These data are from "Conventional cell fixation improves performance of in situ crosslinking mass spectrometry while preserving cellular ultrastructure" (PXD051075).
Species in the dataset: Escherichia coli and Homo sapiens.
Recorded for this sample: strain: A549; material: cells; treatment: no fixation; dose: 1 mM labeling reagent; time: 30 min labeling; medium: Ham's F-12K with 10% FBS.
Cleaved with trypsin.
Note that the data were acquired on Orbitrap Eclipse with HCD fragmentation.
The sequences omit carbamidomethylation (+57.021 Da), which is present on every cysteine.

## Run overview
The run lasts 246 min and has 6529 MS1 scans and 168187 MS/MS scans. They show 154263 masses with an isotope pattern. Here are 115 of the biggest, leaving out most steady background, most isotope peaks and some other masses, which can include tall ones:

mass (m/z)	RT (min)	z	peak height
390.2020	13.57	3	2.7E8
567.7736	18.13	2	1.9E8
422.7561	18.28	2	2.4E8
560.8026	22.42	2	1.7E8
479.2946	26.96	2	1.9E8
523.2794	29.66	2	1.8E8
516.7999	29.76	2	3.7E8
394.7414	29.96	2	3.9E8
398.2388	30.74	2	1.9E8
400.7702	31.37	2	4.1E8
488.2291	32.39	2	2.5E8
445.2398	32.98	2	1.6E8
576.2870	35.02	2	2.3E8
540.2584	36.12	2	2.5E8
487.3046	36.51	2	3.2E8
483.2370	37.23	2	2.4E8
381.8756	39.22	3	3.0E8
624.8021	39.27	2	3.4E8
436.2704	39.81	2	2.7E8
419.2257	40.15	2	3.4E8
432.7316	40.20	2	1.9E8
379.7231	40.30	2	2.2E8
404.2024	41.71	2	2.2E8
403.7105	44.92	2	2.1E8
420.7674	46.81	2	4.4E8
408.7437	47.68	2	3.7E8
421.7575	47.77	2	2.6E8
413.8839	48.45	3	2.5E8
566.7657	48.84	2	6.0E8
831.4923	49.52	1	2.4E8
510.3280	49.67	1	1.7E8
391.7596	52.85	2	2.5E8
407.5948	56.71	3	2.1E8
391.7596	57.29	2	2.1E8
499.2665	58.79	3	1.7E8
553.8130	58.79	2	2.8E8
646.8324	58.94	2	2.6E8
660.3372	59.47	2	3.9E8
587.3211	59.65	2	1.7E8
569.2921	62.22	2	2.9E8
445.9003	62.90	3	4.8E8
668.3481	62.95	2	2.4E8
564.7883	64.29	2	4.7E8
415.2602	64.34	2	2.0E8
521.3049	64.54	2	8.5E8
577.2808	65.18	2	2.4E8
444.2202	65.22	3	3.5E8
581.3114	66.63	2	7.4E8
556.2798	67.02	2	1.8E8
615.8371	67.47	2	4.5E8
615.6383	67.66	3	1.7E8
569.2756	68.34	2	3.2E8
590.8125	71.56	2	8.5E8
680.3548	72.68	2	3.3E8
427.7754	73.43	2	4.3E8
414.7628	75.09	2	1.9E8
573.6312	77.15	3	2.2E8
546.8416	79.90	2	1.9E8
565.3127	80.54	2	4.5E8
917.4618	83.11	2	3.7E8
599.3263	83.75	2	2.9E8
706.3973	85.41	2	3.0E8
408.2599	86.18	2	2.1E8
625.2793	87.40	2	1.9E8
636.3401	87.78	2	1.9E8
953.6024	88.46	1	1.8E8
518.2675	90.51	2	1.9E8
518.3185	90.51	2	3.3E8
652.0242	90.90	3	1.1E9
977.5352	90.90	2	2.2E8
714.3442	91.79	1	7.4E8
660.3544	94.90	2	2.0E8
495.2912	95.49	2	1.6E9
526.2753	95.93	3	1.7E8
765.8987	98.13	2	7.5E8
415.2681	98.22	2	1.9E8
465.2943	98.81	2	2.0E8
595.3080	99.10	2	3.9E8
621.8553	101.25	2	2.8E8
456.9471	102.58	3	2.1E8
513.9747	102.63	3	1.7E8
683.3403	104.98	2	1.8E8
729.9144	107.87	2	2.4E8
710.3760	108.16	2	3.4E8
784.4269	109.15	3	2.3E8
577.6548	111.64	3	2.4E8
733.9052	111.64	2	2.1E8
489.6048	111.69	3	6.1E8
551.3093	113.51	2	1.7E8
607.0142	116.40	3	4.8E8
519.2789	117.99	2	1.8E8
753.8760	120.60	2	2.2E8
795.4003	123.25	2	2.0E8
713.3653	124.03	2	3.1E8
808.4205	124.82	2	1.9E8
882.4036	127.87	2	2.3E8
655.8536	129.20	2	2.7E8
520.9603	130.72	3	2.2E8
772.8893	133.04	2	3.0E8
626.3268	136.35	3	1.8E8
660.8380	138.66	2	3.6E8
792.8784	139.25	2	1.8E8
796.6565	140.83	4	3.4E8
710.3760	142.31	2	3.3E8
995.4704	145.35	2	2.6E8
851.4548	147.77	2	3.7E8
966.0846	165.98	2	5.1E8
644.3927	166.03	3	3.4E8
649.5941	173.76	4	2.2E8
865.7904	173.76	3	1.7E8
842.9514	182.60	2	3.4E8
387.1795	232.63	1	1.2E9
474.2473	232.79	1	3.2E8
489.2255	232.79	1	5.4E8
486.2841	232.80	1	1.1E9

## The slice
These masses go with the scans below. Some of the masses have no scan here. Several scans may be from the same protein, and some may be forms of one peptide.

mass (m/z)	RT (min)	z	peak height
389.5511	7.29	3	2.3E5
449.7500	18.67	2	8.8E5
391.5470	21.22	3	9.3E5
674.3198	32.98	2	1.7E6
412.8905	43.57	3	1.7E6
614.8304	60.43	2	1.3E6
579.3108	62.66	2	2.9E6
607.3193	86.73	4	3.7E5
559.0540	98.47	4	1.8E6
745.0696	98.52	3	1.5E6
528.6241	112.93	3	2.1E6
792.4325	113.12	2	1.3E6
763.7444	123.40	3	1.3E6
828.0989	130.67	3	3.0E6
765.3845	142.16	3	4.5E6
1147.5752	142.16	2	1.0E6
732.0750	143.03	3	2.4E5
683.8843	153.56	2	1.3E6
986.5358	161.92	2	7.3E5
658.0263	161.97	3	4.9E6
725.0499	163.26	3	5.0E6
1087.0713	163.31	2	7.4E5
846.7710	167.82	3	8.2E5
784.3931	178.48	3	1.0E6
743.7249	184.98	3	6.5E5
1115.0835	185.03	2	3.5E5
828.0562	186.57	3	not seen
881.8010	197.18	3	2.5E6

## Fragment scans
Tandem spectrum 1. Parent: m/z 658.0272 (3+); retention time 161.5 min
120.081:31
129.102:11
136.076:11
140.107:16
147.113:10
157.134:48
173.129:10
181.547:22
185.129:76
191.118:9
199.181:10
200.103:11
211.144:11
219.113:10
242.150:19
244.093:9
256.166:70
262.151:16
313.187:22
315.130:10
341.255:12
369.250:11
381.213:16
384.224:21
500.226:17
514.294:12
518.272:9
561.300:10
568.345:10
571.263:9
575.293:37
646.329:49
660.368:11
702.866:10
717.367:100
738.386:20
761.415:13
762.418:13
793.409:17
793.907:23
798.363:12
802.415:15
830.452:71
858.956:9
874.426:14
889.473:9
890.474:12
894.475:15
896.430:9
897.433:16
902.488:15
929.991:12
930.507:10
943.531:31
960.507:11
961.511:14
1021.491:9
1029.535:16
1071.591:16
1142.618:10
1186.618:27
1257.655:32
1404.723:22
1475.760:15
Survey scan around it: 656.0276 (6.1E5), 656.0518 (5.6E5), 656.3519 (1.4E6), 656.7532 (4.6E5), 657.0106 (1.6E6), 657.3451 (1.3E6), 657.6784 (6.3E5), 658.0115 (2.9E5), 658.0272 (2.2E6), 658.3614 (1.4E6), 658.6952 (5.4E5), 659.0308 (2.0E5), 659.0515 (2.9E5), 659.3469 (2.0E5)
Marked peaks:
ion	m/z
immonium F	120.081
y1-H2O	129.102
immonium Y	136.076
y1	147.113
a2	157.134
b2	185.129
internal AF-CO	191.118
internal QA	200.103
internal AF	219.113
internal LQ	242.150
internal DQ	244.093
b3	256.166
internal ALQ	313.187
internal ADQ	315.130
a4	341.255
b4	369.250
y3	381.213
internal AALQ	384.224
y4	518.272
b6	568.345
y5	575.293
y6	646.329
y13^2+	702.866
y7	717.367
y14^2+	738.386
y15-H2O^2+	793.409
y15-NH3^2+	793.907
y15^2+	802.415
y8	830.452
y16^2+	858.956
y17^2+	894.475
y18^2+	929.991
y9	943.531
b10	1029.535
y10	1071.591
b11	1142.618
y11	1186.618
y12	1257.655
y13	1404.723
y14	1475.760
Peptide: IAALQAFADQLIAAGHYAK [near certain]
From: Spectrin alpha chain, non-erythrocytic 1 (SPTAN1, Q13813)

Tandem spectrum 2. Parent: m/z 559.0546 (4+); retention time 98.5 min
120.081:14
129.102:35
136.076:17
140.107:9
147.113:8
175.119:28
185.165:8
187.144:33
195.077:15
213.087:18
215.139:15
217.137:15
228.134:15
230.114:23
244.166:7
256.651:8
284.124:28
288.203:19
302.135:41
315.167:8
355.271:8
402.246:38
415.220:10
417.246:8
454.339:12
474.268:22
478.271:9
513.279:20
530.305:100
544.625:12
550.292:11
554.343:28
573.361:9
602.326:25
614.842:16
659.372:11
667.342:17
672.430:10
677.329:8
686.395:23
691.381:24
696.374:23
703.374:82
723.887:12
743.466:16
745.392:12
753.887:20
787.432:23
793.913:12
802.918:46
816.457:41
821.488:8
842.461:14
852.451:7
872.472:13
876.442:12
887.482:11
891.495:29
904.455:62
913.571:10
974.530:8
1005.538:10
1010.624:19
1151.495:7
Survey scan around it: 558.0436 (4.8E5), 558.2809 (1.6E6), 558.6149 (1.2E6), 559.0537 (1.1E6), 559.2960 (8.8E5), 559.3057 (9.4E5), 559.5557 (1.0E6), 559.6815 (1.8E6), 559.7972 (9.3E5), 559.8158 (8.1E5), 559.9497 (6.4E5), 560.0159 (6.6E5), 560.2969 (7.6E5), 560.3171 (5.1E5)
Marked peaks:
ion	m/z
immonium Y	136.076
y1	175.119
y2	288.203
b3	355.271
y3	402.246
b4	454.339
y4-NH3	513.279
y4	530.305
y11^2+	614.842
b12^2+	667.342
y6	686.395
y12^2+	696.374
b13^2+	723.887
y13^2+	753.887
b15-H2O^2+	793.913
b15^2+	802.918
b8	842.461
b16^2+	852.451
Peptide: KLLVGSEDYGRDLTGVQNLR [near certain]
From: Spectrin alpha chain, non-erythrocytic 1 (SPTAN1, Q13813)
Further peaks fit a co-eluting peptide: LNSLMSLVNK [z=2] - y1 147.113, b2 228.134, b3 315.167, y6 691.381, y8 891.495, y9 1005.538

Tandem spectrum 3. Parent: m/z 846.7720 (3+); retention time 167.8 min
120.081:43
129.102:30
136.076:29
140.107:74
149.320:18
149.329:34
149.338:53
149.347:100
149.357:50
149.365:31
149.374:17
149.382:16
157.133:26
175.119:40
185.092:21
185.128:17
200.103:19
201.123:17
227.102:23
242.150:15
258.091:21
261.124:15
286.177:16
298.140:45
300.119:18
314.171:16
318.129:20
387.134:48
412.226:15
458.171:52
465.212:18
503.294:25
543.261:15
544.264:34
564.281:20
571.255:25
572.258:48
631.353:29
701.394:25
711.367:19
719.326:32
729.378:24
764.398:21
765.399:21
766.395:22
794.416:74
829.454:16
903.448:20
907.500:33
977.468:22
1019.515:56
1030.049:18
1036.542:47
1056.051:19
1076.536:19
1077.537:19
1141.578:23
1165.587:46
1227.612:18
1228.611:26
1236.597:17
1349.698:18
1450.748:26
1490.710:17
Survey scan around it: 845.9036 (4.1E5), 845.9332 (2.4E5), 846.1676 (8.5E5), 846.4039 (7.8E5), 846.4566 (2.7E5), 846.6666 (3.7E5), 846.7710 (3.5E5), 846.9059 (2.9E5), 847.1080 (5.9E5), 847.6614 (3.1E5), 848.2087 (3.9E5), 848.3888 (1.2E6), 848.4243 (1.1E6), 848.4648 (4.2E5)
Marked peaks:
ion	m/z
immonium Y	136.076
a2	157.133
y1	175.119
b2	185.128
y4	503.294
internal TK(+56.03)EE	544.264
y5	631.353
b7-H2O	711.367
b7	729.378
y6	794.416
y7	907.500
y8-NH3	1019.515
y8	1036.542
y9	1165.587
y10	1349.698
y11	1450.748
Peptide: ALSSEGK(+56.03)PYVTK(+56.03)EELYQNLTR [very likely]
From: Spectrin alpha chain, non-erythrocytic 1 (SPTAN1, Q13813)

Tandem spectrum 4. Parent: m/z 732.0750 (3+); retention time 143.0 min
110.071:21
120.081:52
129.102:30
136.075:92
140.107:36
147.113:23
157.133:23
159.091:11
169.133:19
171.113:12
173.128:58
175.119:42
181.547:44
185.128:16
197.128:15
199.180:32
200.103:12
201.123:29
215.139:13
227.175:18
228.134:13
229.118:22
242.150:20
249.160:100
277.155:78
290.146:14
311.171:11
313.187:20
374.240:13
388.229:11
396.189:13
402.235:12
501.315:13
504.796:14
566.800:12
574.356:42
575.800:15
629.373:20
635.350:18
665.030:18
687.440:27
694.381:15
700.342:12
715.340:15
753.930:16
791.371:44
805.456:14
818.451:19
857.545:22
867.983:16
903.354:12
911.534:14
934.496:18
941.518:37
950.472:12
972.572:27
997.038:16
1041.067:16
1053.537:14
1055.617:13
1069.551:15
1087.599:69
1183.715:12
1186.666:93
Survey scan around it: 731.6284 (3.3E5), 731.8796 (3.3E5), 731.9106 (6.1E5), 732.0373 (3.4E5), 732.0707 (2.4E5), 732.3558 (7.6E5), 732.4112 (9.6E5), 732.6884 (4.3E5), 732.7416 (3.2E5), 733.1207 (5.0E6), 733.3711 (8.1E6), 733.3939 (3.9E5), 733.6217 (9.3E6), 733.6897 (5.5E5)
Marked peaks:
ion	m/z
immonium H	110.071
immonium F	120.081
a2	157.133
immonium W	159.091
y1	175.119
b2	185.128
b3	313.187
y4	388.229
y5	501.315
y6	629.373
y17^3+	694.381
y12^2+	753.930
y13^2+	818.451
y14^2+	867.983
y15^2+	941.518
y16-NH3^2+	997.038
y17^2+	1041.067
y9	1055.617
y10	1183.715
Peptide: LAQFVEHWKELK(+56.03)QLAAAR [likely]
From: Spectrin alpha chain, non-erythrocytic 1 (SPTAN1, Q13813), if the peptide is right

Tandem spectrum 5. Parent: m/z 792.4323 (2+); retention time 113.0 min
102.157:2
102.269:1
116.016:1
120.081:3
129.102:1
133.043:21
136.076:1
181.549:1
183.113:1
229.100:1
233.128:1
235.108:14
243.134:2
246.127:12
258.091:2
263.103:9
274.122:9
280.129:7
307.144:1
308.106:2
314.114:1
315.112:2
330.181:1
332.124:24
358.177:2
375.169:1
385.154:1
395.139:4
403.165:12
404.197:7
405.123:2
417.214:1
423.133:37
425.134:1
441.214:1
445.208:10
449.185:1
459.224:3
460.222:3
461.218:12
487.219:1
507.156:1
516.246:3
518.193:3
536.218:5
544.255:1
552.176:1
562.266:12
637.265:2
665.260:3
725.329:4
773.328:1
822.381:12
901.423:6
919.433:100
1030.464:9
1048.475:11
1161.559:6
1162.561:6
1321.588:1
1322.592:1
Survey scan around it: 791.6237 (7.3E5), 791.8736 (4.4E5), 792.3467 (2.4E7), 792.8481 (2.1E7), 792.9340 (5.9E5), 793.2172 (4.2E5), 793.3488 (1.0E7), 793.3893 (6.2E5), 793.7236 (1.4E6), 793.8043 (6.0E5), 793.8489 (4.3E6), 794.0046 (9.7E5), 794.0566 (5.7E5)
Marked peaks:
ion	m/z
immonium F	120.081
Peptide: LAQFVEHWKELK(+56.03) [long shot]; alternatively LAQFVEHWK(+56.03)ELK [long shot]
The fragments leave the site open.
From: Spectrin alpha chain, non-erythrocytic 1 (SPTAN1, Q13813), if the peptide is right

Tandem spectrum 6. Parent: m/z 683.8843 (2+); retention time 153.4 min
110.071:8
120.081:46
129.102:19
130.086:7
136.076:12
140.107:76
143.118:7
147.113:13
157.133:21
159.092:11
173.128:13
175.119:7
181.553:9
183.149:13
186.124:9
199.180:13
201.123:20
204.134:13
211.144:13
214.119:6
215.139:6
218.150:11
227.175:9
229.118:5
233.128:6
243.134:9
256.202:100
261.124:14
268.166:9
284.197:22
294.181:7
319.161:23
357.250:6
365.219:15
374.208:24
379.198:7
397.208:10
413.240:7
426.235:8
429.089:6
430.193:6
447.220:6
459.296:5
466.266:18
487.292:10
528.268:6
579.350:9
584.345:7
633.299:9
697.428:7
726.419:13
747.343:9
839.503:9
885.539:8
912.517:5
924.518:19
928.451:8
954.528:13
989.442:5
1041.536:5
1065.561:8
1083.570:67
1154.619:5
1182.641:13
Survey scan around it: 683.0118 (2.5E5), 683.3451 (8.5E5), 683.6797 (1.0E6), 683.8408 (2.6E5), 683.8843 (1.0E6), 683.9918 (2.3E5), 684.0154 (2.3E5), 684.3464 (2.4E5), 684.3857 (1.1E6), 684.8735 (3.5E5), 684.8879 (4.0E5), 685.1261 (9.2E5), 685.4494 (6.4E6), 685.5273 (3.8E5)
Marked peaks:
ion	m/z
immonium F	120.081
y1-H2O	129.102
y1-NH3	130.086
y1	147.113
a1	157.133
y2-NH3	201.123
internal LT	215.139
y2	218.150
internal VE	229.118
a2	256.202
b2	284.197
y3	365.219
b3	413.240
y4	466.266
b4	528.268
y5	579.350
y6	726.419
y7	839.503
y8	954.528
y9-H2O	1065.561
y9	1083.570
y10	1182.641
Peptide: K(+56.03)VEDLFLTFAK [very likely]
From: Spectrin alpha chain, non-erythrocytic 1 (SPTAN1, Q13813)

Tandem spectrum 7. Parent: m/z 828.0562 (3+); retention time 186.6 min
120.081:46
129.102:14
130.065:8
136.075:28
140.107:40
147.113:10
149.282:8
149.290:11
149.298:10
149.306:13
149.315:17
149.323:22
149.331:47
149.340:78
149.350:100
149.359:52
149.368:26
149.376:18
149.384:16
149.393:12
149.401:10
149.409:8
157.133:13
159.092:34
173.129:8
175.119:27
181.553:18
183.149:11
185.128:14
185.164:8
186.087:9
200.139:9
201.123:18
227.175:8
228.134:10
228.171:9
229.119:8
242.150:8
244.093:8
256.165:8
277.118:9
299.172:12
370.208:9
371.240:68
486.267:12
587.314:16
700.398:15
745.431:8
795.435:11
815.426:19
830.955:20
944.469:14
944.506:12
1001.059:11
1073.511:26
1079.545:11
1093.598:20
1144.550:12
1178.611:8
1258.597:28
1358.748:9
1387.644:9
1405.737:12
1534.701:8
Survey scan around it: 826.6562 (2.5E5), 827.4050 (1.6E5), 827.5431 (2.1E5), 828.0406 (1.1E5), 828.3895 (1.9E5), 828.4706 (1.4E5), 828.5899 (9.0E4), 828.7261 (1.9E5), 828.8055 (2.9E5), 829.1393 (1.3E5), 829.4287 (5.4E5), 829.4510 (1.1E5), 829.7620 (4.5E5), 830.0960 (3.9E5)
Marked peaks:
ion	m/z
immonium F	120.081
a1	157.133
immonium W	159.092
y1	175.119
a2	228.171
b2	256.165
y3	371.240
y4	486.267
y5	587.314
y6	700.398
y7	815.426
y8	944.469
y9	1073.511
y10	1144.550
y11	1258.597
y12	1387.644
y13	1534.701
Peptide: K(+56.03)ASAFNSWFENAEEDLTDPVR [toss-up]; alternatively (+56.03)-KASAFNSWFENAEEDLTDPVR [long shot]
The fragments leave the site open.
From: Spectrin alpha chain, non-erythrocytic 1 (SPTAN1, Q13813)

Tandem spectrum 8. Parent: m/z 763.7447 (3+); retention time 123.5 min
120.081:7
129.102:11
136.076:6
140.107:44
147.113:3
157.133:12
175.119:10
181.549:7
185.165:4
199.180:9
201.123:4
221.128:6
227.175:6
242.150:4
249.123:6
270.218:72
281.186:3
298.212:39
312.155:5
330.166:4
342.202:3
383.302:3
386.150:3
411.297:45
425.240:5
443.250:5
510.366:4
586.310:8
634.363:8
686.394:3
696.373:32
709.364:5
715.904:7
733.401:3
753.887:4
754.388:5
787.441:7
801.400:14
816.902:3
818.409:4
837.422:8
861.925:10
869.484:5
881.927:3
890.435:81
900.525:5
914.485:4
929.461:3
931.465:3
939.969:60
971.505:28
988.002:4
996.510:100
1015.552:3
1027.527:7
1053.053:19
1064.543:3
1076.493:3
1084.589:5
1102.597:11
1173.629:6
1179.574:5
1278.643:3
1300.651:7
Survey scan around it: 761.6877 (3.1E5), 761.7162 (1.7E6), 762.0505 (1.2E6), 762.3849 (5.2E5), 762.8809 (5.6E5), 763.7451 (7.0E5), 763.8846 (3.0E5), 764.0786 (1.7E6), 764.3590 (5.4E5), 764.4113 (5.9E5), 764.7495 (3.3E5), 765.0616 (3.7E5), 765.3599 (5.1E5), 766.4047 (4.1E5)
Against scan 2, this peptide measures about 56.02 Da heavier. Recurring here: that scan's y1, y6, y12^2+ and y13^2+. Shifted by that mass: that scan's b3 to 411.297, b4 to 510.366.
Marked peaks:
ion	m/z
immonium Y	136.076
a1	157.133
y1	175.119
internal LL-CO	199.180
internal LL	227.175
a2	270.218
b2-NH3	281.186
b2	298.212
internal DLT-H2O	312.155
internal DLT	330.166
a3	383.302
b3	411.297
b4	510.366
y6	686.394
y12^2+	696.373
y13^2+	753.887
y13^2+ M+1	754.388
y7	787.441
y14^2+	818.409
y15^2+	861.925
y16-NH3^2+	881.927
y16^2+	890.435
y8	900.525
y17-NH3^2+	931.465
y17^2+	939.969
y18-NH3^2+	988.002
y18^2+	996.510
y9	1015.552
y19^2+	1053.053
Peptide: K(+56.03)LLVGSEDYGRDLTGVQNLR [very likely]
From: Spectrin alpha chain, non-erythrocytic 1 (SPTAN1, Q13813)

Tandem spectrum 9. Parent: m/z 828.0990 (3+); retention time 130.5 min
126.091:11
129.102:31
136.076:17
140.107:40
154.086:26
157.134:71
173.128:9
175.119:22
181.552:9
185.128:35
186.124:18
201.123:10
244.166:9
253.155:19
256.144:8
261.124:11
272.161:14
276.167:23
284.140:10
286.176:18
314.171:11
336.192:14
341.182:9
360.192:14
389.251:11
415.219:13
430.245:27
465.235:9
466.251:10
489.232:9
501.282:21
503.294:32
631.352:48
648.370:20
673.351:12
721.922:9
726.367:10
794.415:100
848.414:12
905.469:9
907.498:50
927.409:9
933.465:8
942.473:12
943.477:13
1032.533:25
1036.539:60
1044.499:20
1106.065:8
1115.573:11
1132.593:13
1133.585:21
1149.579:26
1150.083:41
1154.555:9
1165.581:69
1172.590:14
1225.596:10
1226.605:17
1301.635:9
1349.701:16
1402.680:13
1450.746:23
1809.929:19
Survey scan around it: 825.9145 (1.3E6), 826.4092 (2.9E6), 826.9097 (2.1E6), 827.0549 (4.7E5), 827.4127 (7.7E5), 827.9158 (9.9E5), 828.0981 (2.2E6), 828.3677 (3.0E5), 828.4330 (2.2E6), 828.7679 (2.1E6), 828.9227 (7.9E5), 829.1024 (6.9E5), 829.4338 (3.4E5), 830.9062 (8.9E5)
Relative to scan 3, the neutral mass is about 56.02 Da lighter. The peaks in common include scan 3's y4, y5, y6, y7, y8, y9, y10 and y11. Moved by the same mass: that scan's b7 to 673.351.
Marked peaks:
ion	m/z
immonium Y	136.076
a2	157.134
internal LS-CO	173.128
y1	175.119
b2	185.128
y3-H2O^2+	186.124
internal LS	201.123
a3	244.166
internal PY	261.124
b3	272.161
y2	276.167
internal TK(+56.03)	286.176
internal K(+56.03)E	314.171
b4-H2O	341.182
internal PYV	360.192
y3	389.251
internal TK(+56.03)E	415.219
y4	503.294
y5	631.352
b7	673.351
y6	794.415
y14^2+	905.469
y7	907.498
b9	933.465
b10	1032.533
y8	1036.539
y18^2+	1106.065
b11-H2O	1115.573
b11	1133.585
y19^2+	1149.579
y19^2+ M+1	1150.083
y9	1165.581
y10	1349.701
y11	1450.746
y14	1809.929
Peptide: ALSSEGKPYVTK(+56.03)EELYQNLTR [very likely]
From: Spectrin alpha chain, non-erythrocytic 1 (SPTAN1, Q13813)

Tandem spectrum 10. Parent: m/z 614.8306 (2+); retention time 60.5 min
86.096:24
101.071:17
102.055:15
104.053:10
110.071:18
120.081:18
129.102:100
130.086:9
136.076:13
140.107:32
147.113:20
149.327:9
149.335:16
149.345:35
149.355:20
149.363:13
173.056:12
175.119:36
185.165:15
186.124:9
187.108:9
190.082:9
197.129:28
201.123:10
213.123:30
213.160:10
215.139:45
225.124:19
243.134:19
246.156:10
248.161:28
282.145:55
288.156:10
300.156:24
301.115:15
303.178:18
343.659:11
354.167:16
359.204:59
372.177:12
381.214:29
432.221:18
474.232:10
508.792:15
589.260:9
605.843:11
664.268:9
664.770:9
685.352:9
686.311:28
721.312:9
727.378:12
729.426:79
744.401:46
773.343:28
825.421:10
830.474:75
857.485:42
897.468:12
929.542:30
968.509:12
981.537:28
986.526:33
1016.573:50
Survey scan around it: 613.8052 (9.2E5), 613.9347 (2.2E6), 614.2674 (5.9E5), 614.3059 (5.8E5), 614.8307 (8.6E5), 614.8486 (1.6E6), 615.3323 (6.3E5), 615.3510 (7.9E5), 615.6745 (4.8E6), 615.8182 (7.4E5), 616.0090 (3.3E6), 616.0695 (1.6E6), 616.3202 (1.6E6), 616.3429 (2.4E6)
Marked peaks:
ion	m/z
immonium L/I	86.096
immonium Q	101.071
a1	102.055
y1	175.119
a2	215.139
b2-H2O	225.124
b2	243.134
y2	303.178
b3-H2O	354.167
b3	372.177
y3	432.221
y5-NH3	727.378
y5	744.401
y6	857.485
y7-H2O	968.509
y7	986.526
Peptide: ELELQK(+56.03)EQR [very likely]
From: Spectrin alpha chain, non-erythrocytic 1 (SPTAN1, Q13813)

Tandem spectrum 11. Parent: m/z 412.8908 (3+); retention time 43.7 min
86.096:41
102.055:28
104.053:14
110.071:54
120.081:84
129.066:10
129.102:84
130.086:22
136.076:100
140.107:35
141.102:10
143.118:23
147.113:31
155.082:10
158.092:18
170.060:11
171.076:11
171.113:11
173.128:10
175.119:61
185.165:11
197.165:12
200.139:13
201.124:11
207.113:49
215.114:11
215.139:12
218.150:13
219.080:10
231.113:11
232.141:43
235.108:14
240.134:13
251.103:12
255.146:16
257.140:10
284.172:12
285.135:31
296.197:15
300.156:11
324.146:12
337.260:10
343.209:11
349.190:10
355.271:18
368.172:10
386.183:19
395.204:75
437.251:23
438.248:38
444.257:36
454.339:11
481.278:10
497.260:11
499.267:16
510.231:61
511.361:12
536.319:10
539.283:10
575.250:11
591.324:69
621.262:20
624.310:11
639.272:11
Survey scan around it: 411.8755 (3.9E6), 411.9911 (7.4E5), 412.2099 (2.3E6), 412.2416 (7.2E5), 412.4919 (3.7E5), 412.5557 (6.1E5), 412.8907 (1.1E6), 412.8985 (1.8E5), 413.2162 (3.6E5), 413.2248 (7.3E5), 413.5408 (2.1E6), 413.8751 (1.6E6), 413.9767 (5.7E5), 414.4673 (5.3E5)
Against scan 2, the neutral mass is about 996.54 Da lighter. The peaks in common include scan 2's b3, b4 and y1.
Marked peaks:
ion	m/z
immonium L/I	86.096
immonium E	102.055
immonium Y	136.076
y1-NH3	158.092
y1	175.119
y2-NH3	215.114
y2	232.141
b3-H2O	337.260
b3	355.271
y3	395.204
b4	454.339
y4	510.231
b5	511.361
y5-H2O	621.262
y5	639.272
Peptide: KLLVGSEDYGR [near certain]
From: Spectrin alpha chain, non-erythrocytic 1 (SPTAN1, Q13813)
Further peaks fit a co-eluting peptide: HFTILDAPGHK [z=3] - y1 147.113, y2 284.172, b2 285.135, b3 386.183, y4 438.248, b4 499.267, y6 624.310

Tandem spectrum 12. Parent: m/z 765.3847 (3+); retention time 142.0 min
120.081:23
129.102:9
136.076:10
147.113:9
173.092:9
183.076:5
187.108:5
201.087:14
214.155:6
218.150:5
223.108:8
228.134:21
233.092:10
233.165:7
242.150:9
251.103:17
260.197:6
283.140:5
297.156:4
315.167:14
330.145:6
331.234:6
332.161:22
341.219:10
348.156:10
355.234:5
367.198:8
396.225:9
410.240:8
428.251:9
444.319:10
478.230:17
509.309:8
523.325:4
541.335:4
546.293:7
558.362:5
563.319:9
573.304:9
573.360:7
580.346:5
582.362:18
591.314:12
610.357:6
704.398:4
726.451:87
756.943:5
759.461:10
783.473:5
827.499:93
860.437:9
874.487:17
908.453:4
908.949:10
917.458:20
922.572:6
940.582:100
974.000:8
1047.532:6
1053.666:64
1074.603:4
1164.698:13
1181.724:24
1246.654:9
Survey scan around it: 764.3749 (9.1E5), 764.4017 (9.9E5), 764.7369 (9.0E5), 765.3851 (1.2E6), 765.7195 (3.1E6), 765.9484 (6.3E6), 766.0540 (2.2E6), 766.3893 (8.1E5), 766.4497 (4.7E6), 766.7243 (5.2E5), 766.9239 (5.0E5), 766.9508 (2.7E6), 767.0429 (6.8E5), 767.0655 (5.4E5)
Marked peaks:
ion	m/z
immonium F	120.081
y1-H2O	129.102
y1	147.113
a2	173.092
b2-H2O	183.076
b2	201.087
y2	260.197
b3-H2O	330.145
b3	348.156
y4	444.319
y5	573.360
y7	759.461
y16^2+	860.437
y8	874.487
y17-H2O^2+	908.453
y17-NH3^2+	908.949
y17^2+	917.458
y18^2+	974.000
y19^2+	1047.532
y10	1074.603
y12	1246.654
Peptide: EAFLNTEDKGDSLDSVEALIK [near certain]
From: Spectrin alpha chain, non-erythrocytic 1 (SPTAN1, Q13813)
Further peaks fit a co-eluting peptide: YSVQLLTPANLLAK [z=2] - y2 218.150, b2 251.103, y3 331.234, b4 478.230, y5 558.362, b5 591.314, b6 704.398, y7 726.451, y8 827.499, y9 940.582, y10 1053.666, y11 1181.724

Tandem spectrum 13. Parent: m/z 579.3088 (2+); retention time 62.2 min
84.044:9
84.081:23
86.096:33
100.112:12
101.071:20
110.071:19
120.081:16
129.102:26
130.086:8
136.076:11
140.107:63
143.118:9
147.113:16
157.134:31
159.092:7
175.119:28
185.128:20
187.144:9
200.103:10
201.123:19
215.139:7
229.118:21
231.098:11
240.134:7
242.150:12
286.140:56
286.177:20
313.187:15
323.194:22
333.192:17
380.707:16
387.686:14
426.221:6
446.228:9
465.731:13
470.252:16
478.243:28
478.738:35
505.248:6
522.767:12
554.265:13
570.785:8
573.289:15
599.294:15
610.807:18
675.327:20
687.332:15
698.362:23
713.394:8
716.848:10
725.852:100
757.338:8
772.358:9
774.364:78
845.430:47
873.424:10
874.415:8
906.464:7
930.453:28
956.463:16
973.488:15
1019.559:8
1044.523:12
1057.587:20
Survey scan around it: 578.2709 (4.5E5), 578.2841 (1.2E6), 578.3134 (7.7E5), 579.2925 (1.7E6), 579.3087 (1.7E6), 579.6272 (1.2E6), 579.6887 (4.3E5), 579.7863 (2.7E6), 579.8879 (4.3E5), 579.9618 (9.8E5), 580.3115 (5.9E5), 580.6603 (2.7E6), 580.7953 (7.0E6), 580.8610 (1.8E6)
Marked peaks:
ion	m/z
immonium E-H2O	84.044
immonium K-NH3	84.081
immonium L/I	86.096
immonium Q	101.071
immonium H	110.071
immonium F	120.081
y1-H2O	129.102
y1-NH3	130.086
y1	147.113
a2	157.134
immonium W	159.092
b2	185.128
b3	313.187
y2	333.192
y3	470.252
y7-H2O^2+	478.243
y7-NH3^2+	478.738
y8^2+	522.767
y4	599.294
y5	698.362
y6	845.430
y7-NH3	956.463
y7	973.488
y8	1044.523
Peptide: LAQFVEHWK [near certain]
From: Spectrin alpha chain, non-erythrocytic 1 (SPTAN1, Q13813)

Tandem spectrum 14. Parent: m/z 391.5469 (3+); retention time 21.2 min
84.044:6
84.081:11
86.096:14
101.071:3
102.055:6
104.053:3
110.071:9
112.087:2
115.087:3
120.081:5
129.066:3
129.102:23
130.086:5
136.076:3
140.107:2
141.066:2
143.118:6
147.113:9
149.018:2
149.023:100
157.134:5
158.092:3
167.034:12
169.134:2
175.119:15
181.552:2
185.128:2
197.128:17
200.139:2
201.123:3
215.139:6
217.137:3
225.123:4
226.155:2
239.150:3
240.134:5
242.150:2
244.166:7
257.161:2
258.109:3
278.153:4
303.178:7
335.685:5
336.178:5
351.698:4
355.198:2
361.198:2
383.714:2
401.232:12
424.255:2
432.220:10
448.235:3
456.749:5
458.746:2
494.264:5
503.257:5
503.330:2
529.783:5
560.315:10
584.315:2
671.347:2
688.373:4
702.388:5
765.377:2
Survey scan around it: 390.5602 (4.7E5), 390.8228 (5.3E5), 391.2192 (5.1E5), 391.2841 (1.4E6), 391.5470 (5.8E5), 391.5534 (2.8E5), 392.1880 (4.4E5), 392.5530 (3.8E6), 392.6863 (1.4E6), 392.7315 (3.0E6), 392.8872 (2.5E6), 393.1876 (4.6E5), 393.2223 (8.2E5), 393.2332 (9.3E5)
Relative to scan 10, the neutral mass is about 56.03 Da lighter. Shared peaks include scan 10's y1, y2 and y3. Shifted by that mass: that scan's y5 to 688.373.
Marked peaks:
ion	m/z
immonium E-H2O	84.044
immonium K-NH3	84.081
immonium L/I	86.096
immonium Q	101.071
a1	102.055
immonium R-NH3	112.087
y1-NH3	158.092
y1	175.119
a2	215.139
b2-H2O	225.123
y2	303.178
y5-H2O^2+	335.685
y5-NH3^2+	336.178
y6^2+	401.232
y3	432.220
y7-H2O^2+	456.749
y4	560.315
y5-NH3	671.347
y5	688.373
Peptide: ELELQKEQR [near certain]
From: Spectrin alpha chain, non-erythrocytic 1 (SPTAN1, Q13813)

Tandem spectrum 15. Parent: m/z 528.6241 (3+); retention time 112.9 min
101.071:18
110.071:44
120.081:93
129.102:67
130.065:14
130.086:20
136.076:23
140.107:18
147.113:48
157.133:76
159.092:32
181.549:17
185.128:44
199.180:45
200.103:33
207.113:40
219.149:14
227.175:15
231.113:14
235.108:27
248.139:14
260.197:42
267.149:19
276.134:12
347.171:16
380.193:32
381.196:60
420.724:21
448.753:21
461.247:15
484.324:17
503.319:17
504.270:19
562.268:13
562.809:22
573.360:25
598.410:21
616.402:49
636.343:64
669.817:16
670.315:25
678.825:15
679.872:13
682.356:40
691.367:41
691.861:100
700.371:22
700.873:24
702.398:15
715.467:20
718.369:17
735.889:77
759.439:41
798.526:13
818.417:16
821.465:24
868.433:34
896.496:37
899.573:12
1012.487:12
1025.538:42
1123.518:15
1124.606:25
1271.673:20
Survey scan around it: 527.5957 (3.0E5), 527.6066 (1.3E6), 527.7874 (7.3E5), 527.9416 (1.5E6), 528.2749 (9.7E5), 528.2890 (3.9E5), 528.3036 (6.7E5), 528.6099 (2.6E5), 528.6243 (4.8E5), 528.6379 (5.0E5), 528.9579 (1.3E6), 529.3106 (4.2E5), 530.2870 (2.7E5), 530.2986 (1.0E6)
Relative to scan 13, this peptide measures about 426.25 Da heavier. Shared peaks include that scan's b2 and y1. Shifted by that mass: scan 13's y2 to 759.439 (y5 here), y3 to 896.496 (y6 here), y4 to 1025.538 (y7 here), y5 to 1124.606 (y8 here), y6 to 1271.673 (y9 here).
Marked peaks:
ion	m/z
immonium Q	101.071
immonium H	110.071
immonium F	120.081
y1-H2O	129.102
y1-NH3	130.086
y1	147.113
a2	157.133
immonium W	159.092
b2	185.128
internal AQ	200.103
internal QF-CO	248.139
y2	260.197
internal QF	276.134
internal AQF	347.171
y6^2+	448.753
y7-H2O^2+	504.270
y8^2+	562.809
y4	573.360
y9^2+	636.343
y10-H2O^2+	691.367
y10-NH3^2+	691.861
y10^2+	700.371
y10^2+ M+1	700.873
y11^2+	735.889
y5	759.439
y6	896.496
y7	1025.538
y8	1124.606
y9	1271.673
Peptide: LAQFVEHWK(+56.03)ELK [very likely]
From: Spectrin alpha chain, non-erythrocytic 1 (SPTAN1, Q13813)

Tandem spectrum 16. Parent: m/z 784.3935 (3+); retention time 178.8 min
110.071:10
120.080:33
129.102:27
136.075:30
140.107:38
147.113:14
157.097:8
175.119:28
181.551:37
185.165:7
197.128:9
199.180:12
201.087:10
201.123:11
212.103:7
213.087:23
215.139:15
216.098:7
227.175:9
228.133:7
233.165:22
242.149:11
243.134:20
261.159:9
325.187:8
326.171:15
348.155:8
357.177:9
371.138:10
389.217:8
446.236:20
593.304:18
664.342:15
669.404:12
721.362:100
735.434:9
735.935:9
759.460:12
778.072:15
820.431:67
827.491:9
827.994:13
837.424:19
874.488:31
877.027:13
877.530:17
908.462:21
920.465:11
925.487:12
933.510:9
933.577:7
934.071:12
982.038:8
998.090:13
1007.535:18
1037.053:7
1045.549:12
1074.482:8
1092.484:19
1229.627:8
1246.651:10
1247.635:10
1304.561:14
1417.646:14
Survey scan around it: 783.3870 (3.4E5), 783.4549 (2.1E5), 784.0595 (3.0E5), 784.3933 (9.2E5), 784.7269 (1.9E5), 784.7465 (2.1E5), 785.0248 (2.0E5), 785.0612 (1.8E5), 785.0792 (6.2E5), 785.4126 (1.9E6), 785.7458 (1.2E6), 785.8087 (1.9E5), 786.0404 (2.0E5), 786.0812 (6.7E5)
Marked peaks:
ion	m/z
immonium F	120.080
y1-H2O	129.102
y1	147.113
b2	201.087
b3	348.155
y7	759.460
y8	874.488
y12-NH3	1229.627
y12	1246.651
Peptide: EAFLNTEDK(+56.03)GDSLDSVEALIK at M+1 [toss-up]
From: Spectrin alpha chain, non-erythrocytic 1 (SPTAN1, Q13813), if the peptide is right

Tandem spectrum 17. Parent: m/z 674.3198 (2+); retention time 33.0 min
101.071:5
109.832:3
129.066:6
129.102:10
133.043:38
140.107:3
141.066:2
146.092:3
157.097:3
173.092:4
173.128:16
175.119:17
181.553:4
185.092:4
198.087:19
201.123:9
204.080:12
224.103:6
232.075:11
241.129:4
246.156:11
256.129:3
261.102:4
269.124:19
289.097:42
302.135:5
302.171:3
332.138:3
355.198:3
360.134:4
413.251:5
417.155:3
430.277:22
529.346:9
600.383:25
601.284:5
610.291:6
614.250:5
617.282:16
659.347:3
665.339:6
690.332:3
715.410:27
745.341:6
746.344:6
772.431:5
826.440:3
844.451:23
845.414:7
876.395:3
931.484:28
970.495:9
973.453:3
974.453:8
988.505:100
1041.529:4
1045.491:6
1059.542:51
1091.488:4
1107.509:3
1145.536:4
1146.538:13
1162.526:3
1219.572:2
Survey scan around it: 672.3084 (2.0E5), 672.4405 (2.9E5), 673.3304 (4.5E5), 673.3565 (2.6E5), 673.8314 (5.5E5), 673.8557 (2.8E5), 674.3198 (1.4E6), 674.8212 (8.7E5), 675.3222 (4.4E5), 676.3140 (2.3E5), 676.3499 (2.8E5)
Marked peaks:
ion	m/z
a2	101.071
b2	129.066
immonium C(cam)	133.043
y1	175.119
internal AC-CO	204.080
internal AC	232.075
y2	246.156
a3	261.102
b3	289.097
a4	332.138
b4	360.134
y3-NH3	413.251
b5	417.155
y3	430.277
y4	529.346
y5	600.383
y11-H2O^2+	601.284
y11^2+	610.291
y6	715.410
y7-H2O	826.440
y7	844.451
y8	931.484
y9-H2O	970.495
y9	988.505
y10-H2O	1041.529
y10	1059.542
y11	1219.572
Peptide: GACAGSEDAVK(+56.03)AR [very likely]
From: Spectrin alpha chain, non-erythrocytic 1 (SPTAN1, Q13813)

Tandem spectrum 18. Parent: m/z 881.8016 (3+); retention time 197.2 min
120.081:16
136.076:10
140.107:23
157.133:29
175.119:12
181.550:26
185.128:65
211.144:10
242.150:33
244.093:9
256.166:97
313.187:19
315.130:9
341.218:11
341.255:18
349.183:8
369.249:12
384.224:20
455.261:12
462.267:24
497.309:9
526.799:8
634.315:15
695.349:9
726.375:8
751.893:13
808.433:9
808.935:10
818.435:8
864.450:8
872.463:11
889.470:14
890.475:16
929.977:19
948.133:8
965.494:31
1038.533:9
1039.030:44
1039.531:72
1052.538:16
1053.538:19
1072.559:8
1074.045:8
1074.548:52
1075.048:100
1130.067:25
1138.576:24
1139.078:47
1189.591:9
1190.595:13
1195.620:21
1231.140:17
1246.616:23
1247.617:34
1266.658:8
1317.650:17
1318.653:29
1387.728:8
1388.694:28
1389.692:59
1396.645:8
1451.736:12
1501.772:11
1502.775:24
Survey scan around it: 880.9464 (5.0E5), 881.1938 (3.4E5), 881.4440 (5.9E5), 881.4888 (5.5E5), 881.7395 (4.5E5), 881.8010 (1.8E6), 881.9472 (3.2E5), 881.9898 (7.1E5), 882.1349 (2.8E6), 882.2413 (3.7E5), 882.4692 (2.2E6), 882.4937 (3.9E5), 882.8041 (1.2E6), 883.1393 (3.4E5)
Compared with scan 1, this peptide measures about 671.32 Da heavier. Recurring here: that scan's b2, b3 and b4. Moved by the same mass: scan 1's y1 to 818.435 (y7 here), y3 to 1052.538 (y9 here), y4 to 1189.591 (y10 here), y5 to 1246.616 (y11 here), y6 to 1317.650 (y12 here).
Marked peaks:
ion	m/z
immonium F	120.081
immonium Y	136.076
a2	157.133
y1	175.119
b2	185.128
b3	256.166
internal ALQ	313.187
internal ADQ	315.130
a4	341.255
y3	349.183
b4	369.249
internal AALQ	384.224
y4	462.267
b5	497.309
y6	634.315
y7	818.435
y8	889.470
y8 M+1	890.475
y19^2+	1038.533
y9	1052.538
y9 M+1	1053.538
y20^2+	1074.045
y10	1189.591
y10 M+1	1190.595
y11	1246.616
y11 M+1	1247.617
y12	1317.650
y13	1388.694
y14	1501.772
Peptide: IAALQAFADQLIAAGHYAK(+56.03)GDISSR [very likely]
From: Spectrin alpha chain, non-erythrocytic 1 (SPTAN1, Q13813)

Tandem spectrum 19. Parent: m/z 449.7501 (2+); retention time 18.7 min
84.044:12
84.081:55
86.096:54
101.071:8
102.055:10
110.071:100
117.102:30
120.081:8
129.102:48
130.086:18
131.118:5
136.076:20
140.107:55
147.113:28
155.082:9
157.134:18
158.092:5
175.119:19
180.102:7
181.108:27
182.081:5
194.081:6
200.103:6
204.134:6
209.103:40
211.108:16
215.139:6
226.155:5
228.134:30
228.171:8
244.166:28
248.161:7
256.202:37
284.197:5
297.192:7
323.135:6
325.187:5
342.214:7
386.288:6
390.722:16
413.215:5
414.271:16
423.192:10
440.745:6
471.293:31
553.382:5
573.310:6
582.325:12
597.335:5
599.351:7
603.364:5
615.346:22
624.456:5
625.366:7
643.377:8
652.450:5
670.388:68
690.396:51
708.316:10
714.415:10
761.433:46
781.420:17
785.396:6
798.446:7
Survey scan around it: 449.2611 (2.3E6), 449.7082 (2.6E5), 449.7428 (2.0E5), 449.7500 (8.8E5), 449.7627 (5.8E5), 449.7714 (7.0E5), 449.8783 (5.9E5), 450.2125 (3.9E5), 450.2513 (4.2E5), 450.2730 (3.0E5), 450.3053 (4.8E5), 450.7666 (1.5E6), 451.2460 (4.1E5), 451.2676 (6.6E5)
Marked peaks:
ion	m/z
immonium L/I	86.096
immonium H	110.071
y1-NH3	158.092
y1	175.119
a2	181.108
b2	209.103
y2-NH3	342.214
precursor-H2O^2+	440.745
y4	603.364
y5	690.396
y6	761.433
Peptide: HASLMK(+56.03)R [very likely]
From: Spectrin alpha chain, non-erythrocytic 1 (SPTAN1, Q13813)

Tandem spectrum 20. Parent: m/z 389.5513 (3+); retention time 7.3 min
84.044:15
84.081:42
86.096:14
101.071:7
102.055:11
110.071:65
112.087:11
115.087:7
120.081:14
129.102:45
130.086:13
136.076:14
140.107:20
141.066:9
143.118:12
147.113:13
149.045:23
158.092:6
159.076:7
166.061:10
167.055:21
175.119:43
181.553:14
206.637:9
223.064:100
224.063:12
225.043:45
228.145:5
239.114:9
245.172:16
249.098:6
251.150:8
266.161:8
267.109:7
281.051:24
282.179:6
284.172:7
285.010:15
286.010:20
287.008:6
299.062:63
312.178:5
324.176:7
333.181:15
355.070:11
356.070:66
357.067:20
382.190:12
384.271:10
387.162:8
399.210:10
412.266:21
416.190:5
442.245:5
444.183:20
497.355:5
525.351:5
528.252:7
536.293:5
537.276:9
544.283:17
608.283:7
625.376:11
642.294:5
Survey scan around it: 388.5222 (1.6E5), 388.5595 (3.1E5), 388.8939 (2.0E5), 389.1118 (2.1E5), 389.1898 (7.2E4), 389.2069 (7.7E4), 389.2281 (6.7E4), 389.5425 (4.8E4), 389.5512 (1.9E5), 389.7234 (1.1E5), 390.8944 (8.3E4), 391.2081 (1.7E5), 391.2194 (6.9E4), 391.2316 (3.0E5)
Marked peaks:
ion	m/z
immonium E-H2O	84.044
immonium L/I	86.096
immonium E	102.055
immonium H	110.071
immonium R-NH3	112.087
y1-NH3	158.092
y1	175.119
b3^2+	206.637
b2	228.145
y2	312.178
a3	384.271
y3	399.210
b3	412.266
a4	497.355
b4	525.351
y4	528.252
y5	642.294
Peptide: RAK(+56.03)LNESHR [likely]
From: Spectrin alpha chain, non-erythrocytic 1 (SPTAN1, Q13813), if the peptide is right

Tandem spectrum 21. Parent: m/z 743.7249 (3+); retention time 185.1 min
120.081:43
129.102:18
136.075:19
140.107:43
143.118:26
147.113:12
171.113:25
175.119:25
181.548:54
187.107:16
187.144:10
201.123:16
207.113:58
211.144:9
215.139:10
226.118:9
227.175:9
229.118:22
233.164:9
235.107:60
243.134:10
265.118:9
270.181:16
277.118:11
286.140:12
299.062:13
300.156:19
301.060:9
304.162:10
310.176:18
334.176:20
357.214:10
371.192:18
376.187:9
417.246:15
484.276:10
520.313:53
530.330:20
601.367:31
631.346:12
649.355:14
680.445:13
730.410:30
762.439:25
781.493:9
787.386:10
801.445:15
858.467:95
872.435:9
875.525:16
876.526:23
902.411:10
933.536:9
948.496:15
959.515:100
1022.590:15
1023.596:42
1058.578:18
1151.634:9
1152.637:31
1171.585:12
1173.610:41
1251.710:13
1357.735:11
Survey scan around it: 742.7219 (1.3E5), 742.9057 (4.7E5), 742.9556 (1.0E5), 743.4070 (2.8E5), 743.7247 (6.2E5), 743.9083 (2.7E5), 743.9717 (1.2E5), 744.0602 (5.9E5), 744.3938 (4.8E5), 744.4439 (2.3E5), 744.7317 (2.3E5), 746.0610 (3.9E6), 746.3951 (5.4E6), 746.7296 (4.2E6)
Marked peaks:
ion	m/z
a2	143.118
b2	171.113
y1	175.119
b3	270.181
y2	304.162
b4	357.214
internal AK(+56.03)D	371.192
y3	417.246
internal LAK(+56.03)D	484.276
y4	530.330
y5	601.367
y6	730.410
y7	801.445
y8	858.467
b9	872.435
y9	959.515
y10	1058.578
b11	1171.585
y11	1173.610
y12	1357.735
Peptide: GLVSSDELAK(+56.03)DVTGAEALLER [very likely]
From: Spectrin alpha chain, non-erythrocytic 1 (SPTAN1, Q13813)

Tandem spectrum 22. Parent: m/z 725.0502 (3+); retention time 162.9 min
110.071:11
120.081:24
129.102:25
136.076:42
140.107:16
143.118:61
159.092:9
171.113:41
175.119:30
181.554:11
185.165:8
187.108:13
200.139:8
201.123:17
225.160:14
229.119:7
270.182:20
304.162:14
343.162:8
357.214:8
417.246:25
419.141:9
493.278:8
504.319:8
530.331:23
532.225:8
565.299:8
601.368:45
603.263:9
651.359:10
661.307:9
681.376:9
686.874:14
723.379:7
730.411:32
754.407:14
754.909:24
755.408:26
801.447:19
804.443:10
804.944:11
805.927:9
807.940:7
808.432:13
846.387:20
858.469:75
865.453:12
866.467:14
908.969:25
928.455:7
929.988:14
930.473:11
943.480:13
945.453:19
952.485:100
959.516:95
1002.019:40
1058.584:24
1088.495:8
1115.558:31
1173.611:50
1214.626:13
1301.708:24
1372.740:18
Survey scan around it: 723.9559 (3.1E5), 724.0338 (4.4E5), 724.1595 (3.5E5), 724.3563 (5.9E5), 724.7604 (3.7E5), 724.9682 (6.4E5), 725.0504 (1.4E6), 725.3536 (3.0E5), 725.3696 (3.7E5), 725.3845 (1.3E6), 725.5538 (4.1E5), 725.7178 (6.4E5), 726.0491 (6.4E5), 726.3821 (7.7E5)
Against scan 21, this peptide measures about 56.02 Da lighter. Recurring here: scan 21's y4, y5, y6, y7, y8, y9, y10 and y11. Shifted by that mass: that scan's b11 to 1115.558, y12 to 1301.708.
Marked peaks:
ion	m/z
a2	143.118
b2	171.113
y1	175.119
internal VS	187.108
internal AK	200.139
internal VT	201.123
b3	270.182
y2	304.162
b4	357.214
y3	417.246
internal SSDE	419.141
y4	530.331
y5	601.368
y12^2+	651.359
y13^2+	686.874
y6	730.411
y7	801.447
y15^2+	807.940
y8	858.469
y16^2+	865.453
y17^2+	908.969
y18-H2O^2+	943.480
y18^2+	952.485
y9	959.516
y19^2+	1002.019
y10	1058.584
b11	1115.558
y11	1173.611
b12	1214.626
y12	1301.708
y13	1372.740
Peptide: GLVSSDELAKDVTGAEALLER [near certain]
From: Spectrin alpha chain, non-erythrocytic 1 (SPTAN1, Q13813)

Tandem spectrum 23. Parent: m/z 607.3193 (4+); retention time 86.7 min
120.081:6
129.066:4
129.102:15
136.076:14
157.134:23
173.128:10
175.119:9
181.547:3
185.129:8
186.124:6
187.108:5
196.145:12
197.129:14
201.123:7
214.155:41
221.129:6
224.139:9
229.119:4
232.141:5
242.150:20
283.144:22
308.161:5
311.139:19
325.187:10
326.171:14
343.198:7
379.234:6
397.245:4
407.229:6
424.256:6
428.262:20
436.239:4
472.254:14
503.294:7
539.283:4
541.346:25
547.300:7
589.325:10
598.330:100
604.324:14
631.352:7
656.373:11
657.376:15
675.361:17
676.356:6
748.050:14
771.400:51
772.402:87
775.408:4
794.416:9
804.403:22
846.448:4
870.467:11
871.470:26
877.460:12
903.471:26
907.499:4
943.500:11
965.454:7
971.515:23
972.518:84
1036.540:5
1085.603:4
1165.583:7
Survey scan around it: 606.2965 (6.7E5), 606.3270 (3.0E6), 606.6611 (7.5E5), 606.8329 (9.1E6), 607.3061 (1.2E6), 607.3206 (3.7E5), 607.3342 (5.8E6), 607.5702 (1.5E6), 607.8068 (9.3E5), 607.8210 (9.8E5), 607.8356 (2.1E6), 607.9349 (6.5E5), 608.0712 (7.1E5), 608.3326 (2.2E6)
Compared with scan 9, this peptide measures about 56.03 Da lighter. Recurring here: that scan's b2, y1, y4, y5, y6, y7, y8 and y9. Shifted by that mass, divided by the ion's charge: scan 9's y14^2+ to 877.460.
Marked peaks:
ion	m/z
immonium Y	136.076
a2	157.134
y1	175.119
b2	185.129
y3-H2O^2+	186.124
y4	503.294
y5	631.352
y19^3+	748.050
y6	794.416
y14^2+	877.460
y7	907.499
y8	1036.540
y9	1165.583
Peptide: ALSSEGKPYVTKEELYQNLTR [very likely]
From: Spectrin alpha chain, non-erythrocytic 1 (SPTAN1, Q13813)
Further peaks fit a co-eluting peptide: YFVEAGAMAVR [z=2] - b2 311.139, y5 547.300, y6 604.324, y7 675.361, y8 804.403, y9 903.471

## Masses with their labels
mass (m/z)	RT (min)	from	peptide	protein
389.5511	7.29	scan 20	RAK(+56.03)LNESHR (uncertain)	SPTAN1, if the peptide is right
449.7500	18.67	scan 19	HASLMK(+56.03)R	SPTAN1
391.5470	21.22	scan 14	ELELQKEQR	SPTAN1
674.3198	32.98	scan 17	GACAGSEDAVK(+56.03)AR	SPTAN1
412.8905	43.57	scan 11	KLLVGSEDYGR	SPTAN1
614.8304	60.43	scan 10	ELELQK(+56.03)EQR	SPTAN1
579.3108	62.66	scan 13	LAQFVEHWK	SPTAN1
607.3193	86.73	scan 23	ALSSEGKPYVTKEELYQNLTR	SPTAN1
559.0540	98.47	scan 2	KLLVGSEDYGRDLTGVQNLR	SPTAN1
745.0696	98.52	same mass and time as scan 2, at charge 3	KLLVGSEDYGRDLTGVQNLR	SPTAN1
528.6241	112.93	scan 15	LAQFVEHWK(+56.03)ELK	SPTAN1
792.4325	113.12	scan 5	LAQFVEHWKELK(+56.03) (only a guess)	SPTAN1, if the peptide is right
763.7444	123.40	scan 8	K(+56.03)LLVGSEDYGRDLTGVQNLR	SPTAN1
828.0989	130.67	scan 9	ALSSEGKPYVTK(+56.03)EELYQNLTR	SPTAN1
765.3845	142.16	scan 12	EAFLNTEDKGDSLDSVEALIK	SPTAN1
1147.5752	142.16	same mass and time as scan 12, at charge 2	EAFLNTEDKGDSLDSVEALIK	SPTAN1
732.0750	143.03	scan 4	LAQFVEHWKELK(+56.03)QLAAAR (uncertain)	SPTAN1, if the peptide is right
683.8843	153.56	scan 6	K(+56.03)VEDLFLTFAK	SPTAN1
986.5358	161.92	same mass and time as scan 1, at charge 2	IAALQAFADQLIAAGHYAK	SPTAN1
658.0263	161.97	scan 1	IAALQAFADQLIAAGHYAK	SPTAN1
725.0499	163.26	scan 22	GLVSSDELAKDVTGAEALLER	SPTAN1
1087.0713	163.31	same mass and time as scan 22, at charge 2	GLVSSDELAKDVTGAEALLER	SPTAN1
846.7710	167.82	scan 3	ALSSEGK(+56.03)PYVTK(+56.03)EELYQNLTR	SPTAN1
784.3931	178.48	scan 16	EAFLNTEDK(+56.03)GDSLDSVEALIK at M+1 (only a guess)	SPTAN1, if the peptide is right
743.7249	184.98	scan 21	GLVSSDELAK(+56.03)DVTGAEALLER	SPTAN1
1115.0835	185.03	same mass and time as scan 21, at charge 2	GLVSSDELAK(+56.03)DVTGAEALLER	SPTAN1
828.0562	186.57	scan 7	K(+56.03)ASAFNSWFENAEEDLTDPVR (site uncertain)	SPTAN1
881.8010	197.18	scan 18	IAALQAFADQLIAAGHYAK(+56.03)GDISSR	SPTAN1

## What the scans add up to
- Scans 1, 2, 3, 6, 7, 8, 9, 10, 11, 12, 13, 14, 15, 17, 18, 19, 21, 22 and 23: 14 peptides of Spectrin alpha chain, non-erythrocytic 1 (SPTAN1, Q13813). These scans cover residues 1360-1380, 1465-1485, 1501-1525, 1620-1632, 1784-1803, 1845-1856, 2058-2064, 2088-2119, 2190-2198 and 2415-2435 of its 2472 residues. Scans 4, 5, 16 and 20 may belong here too.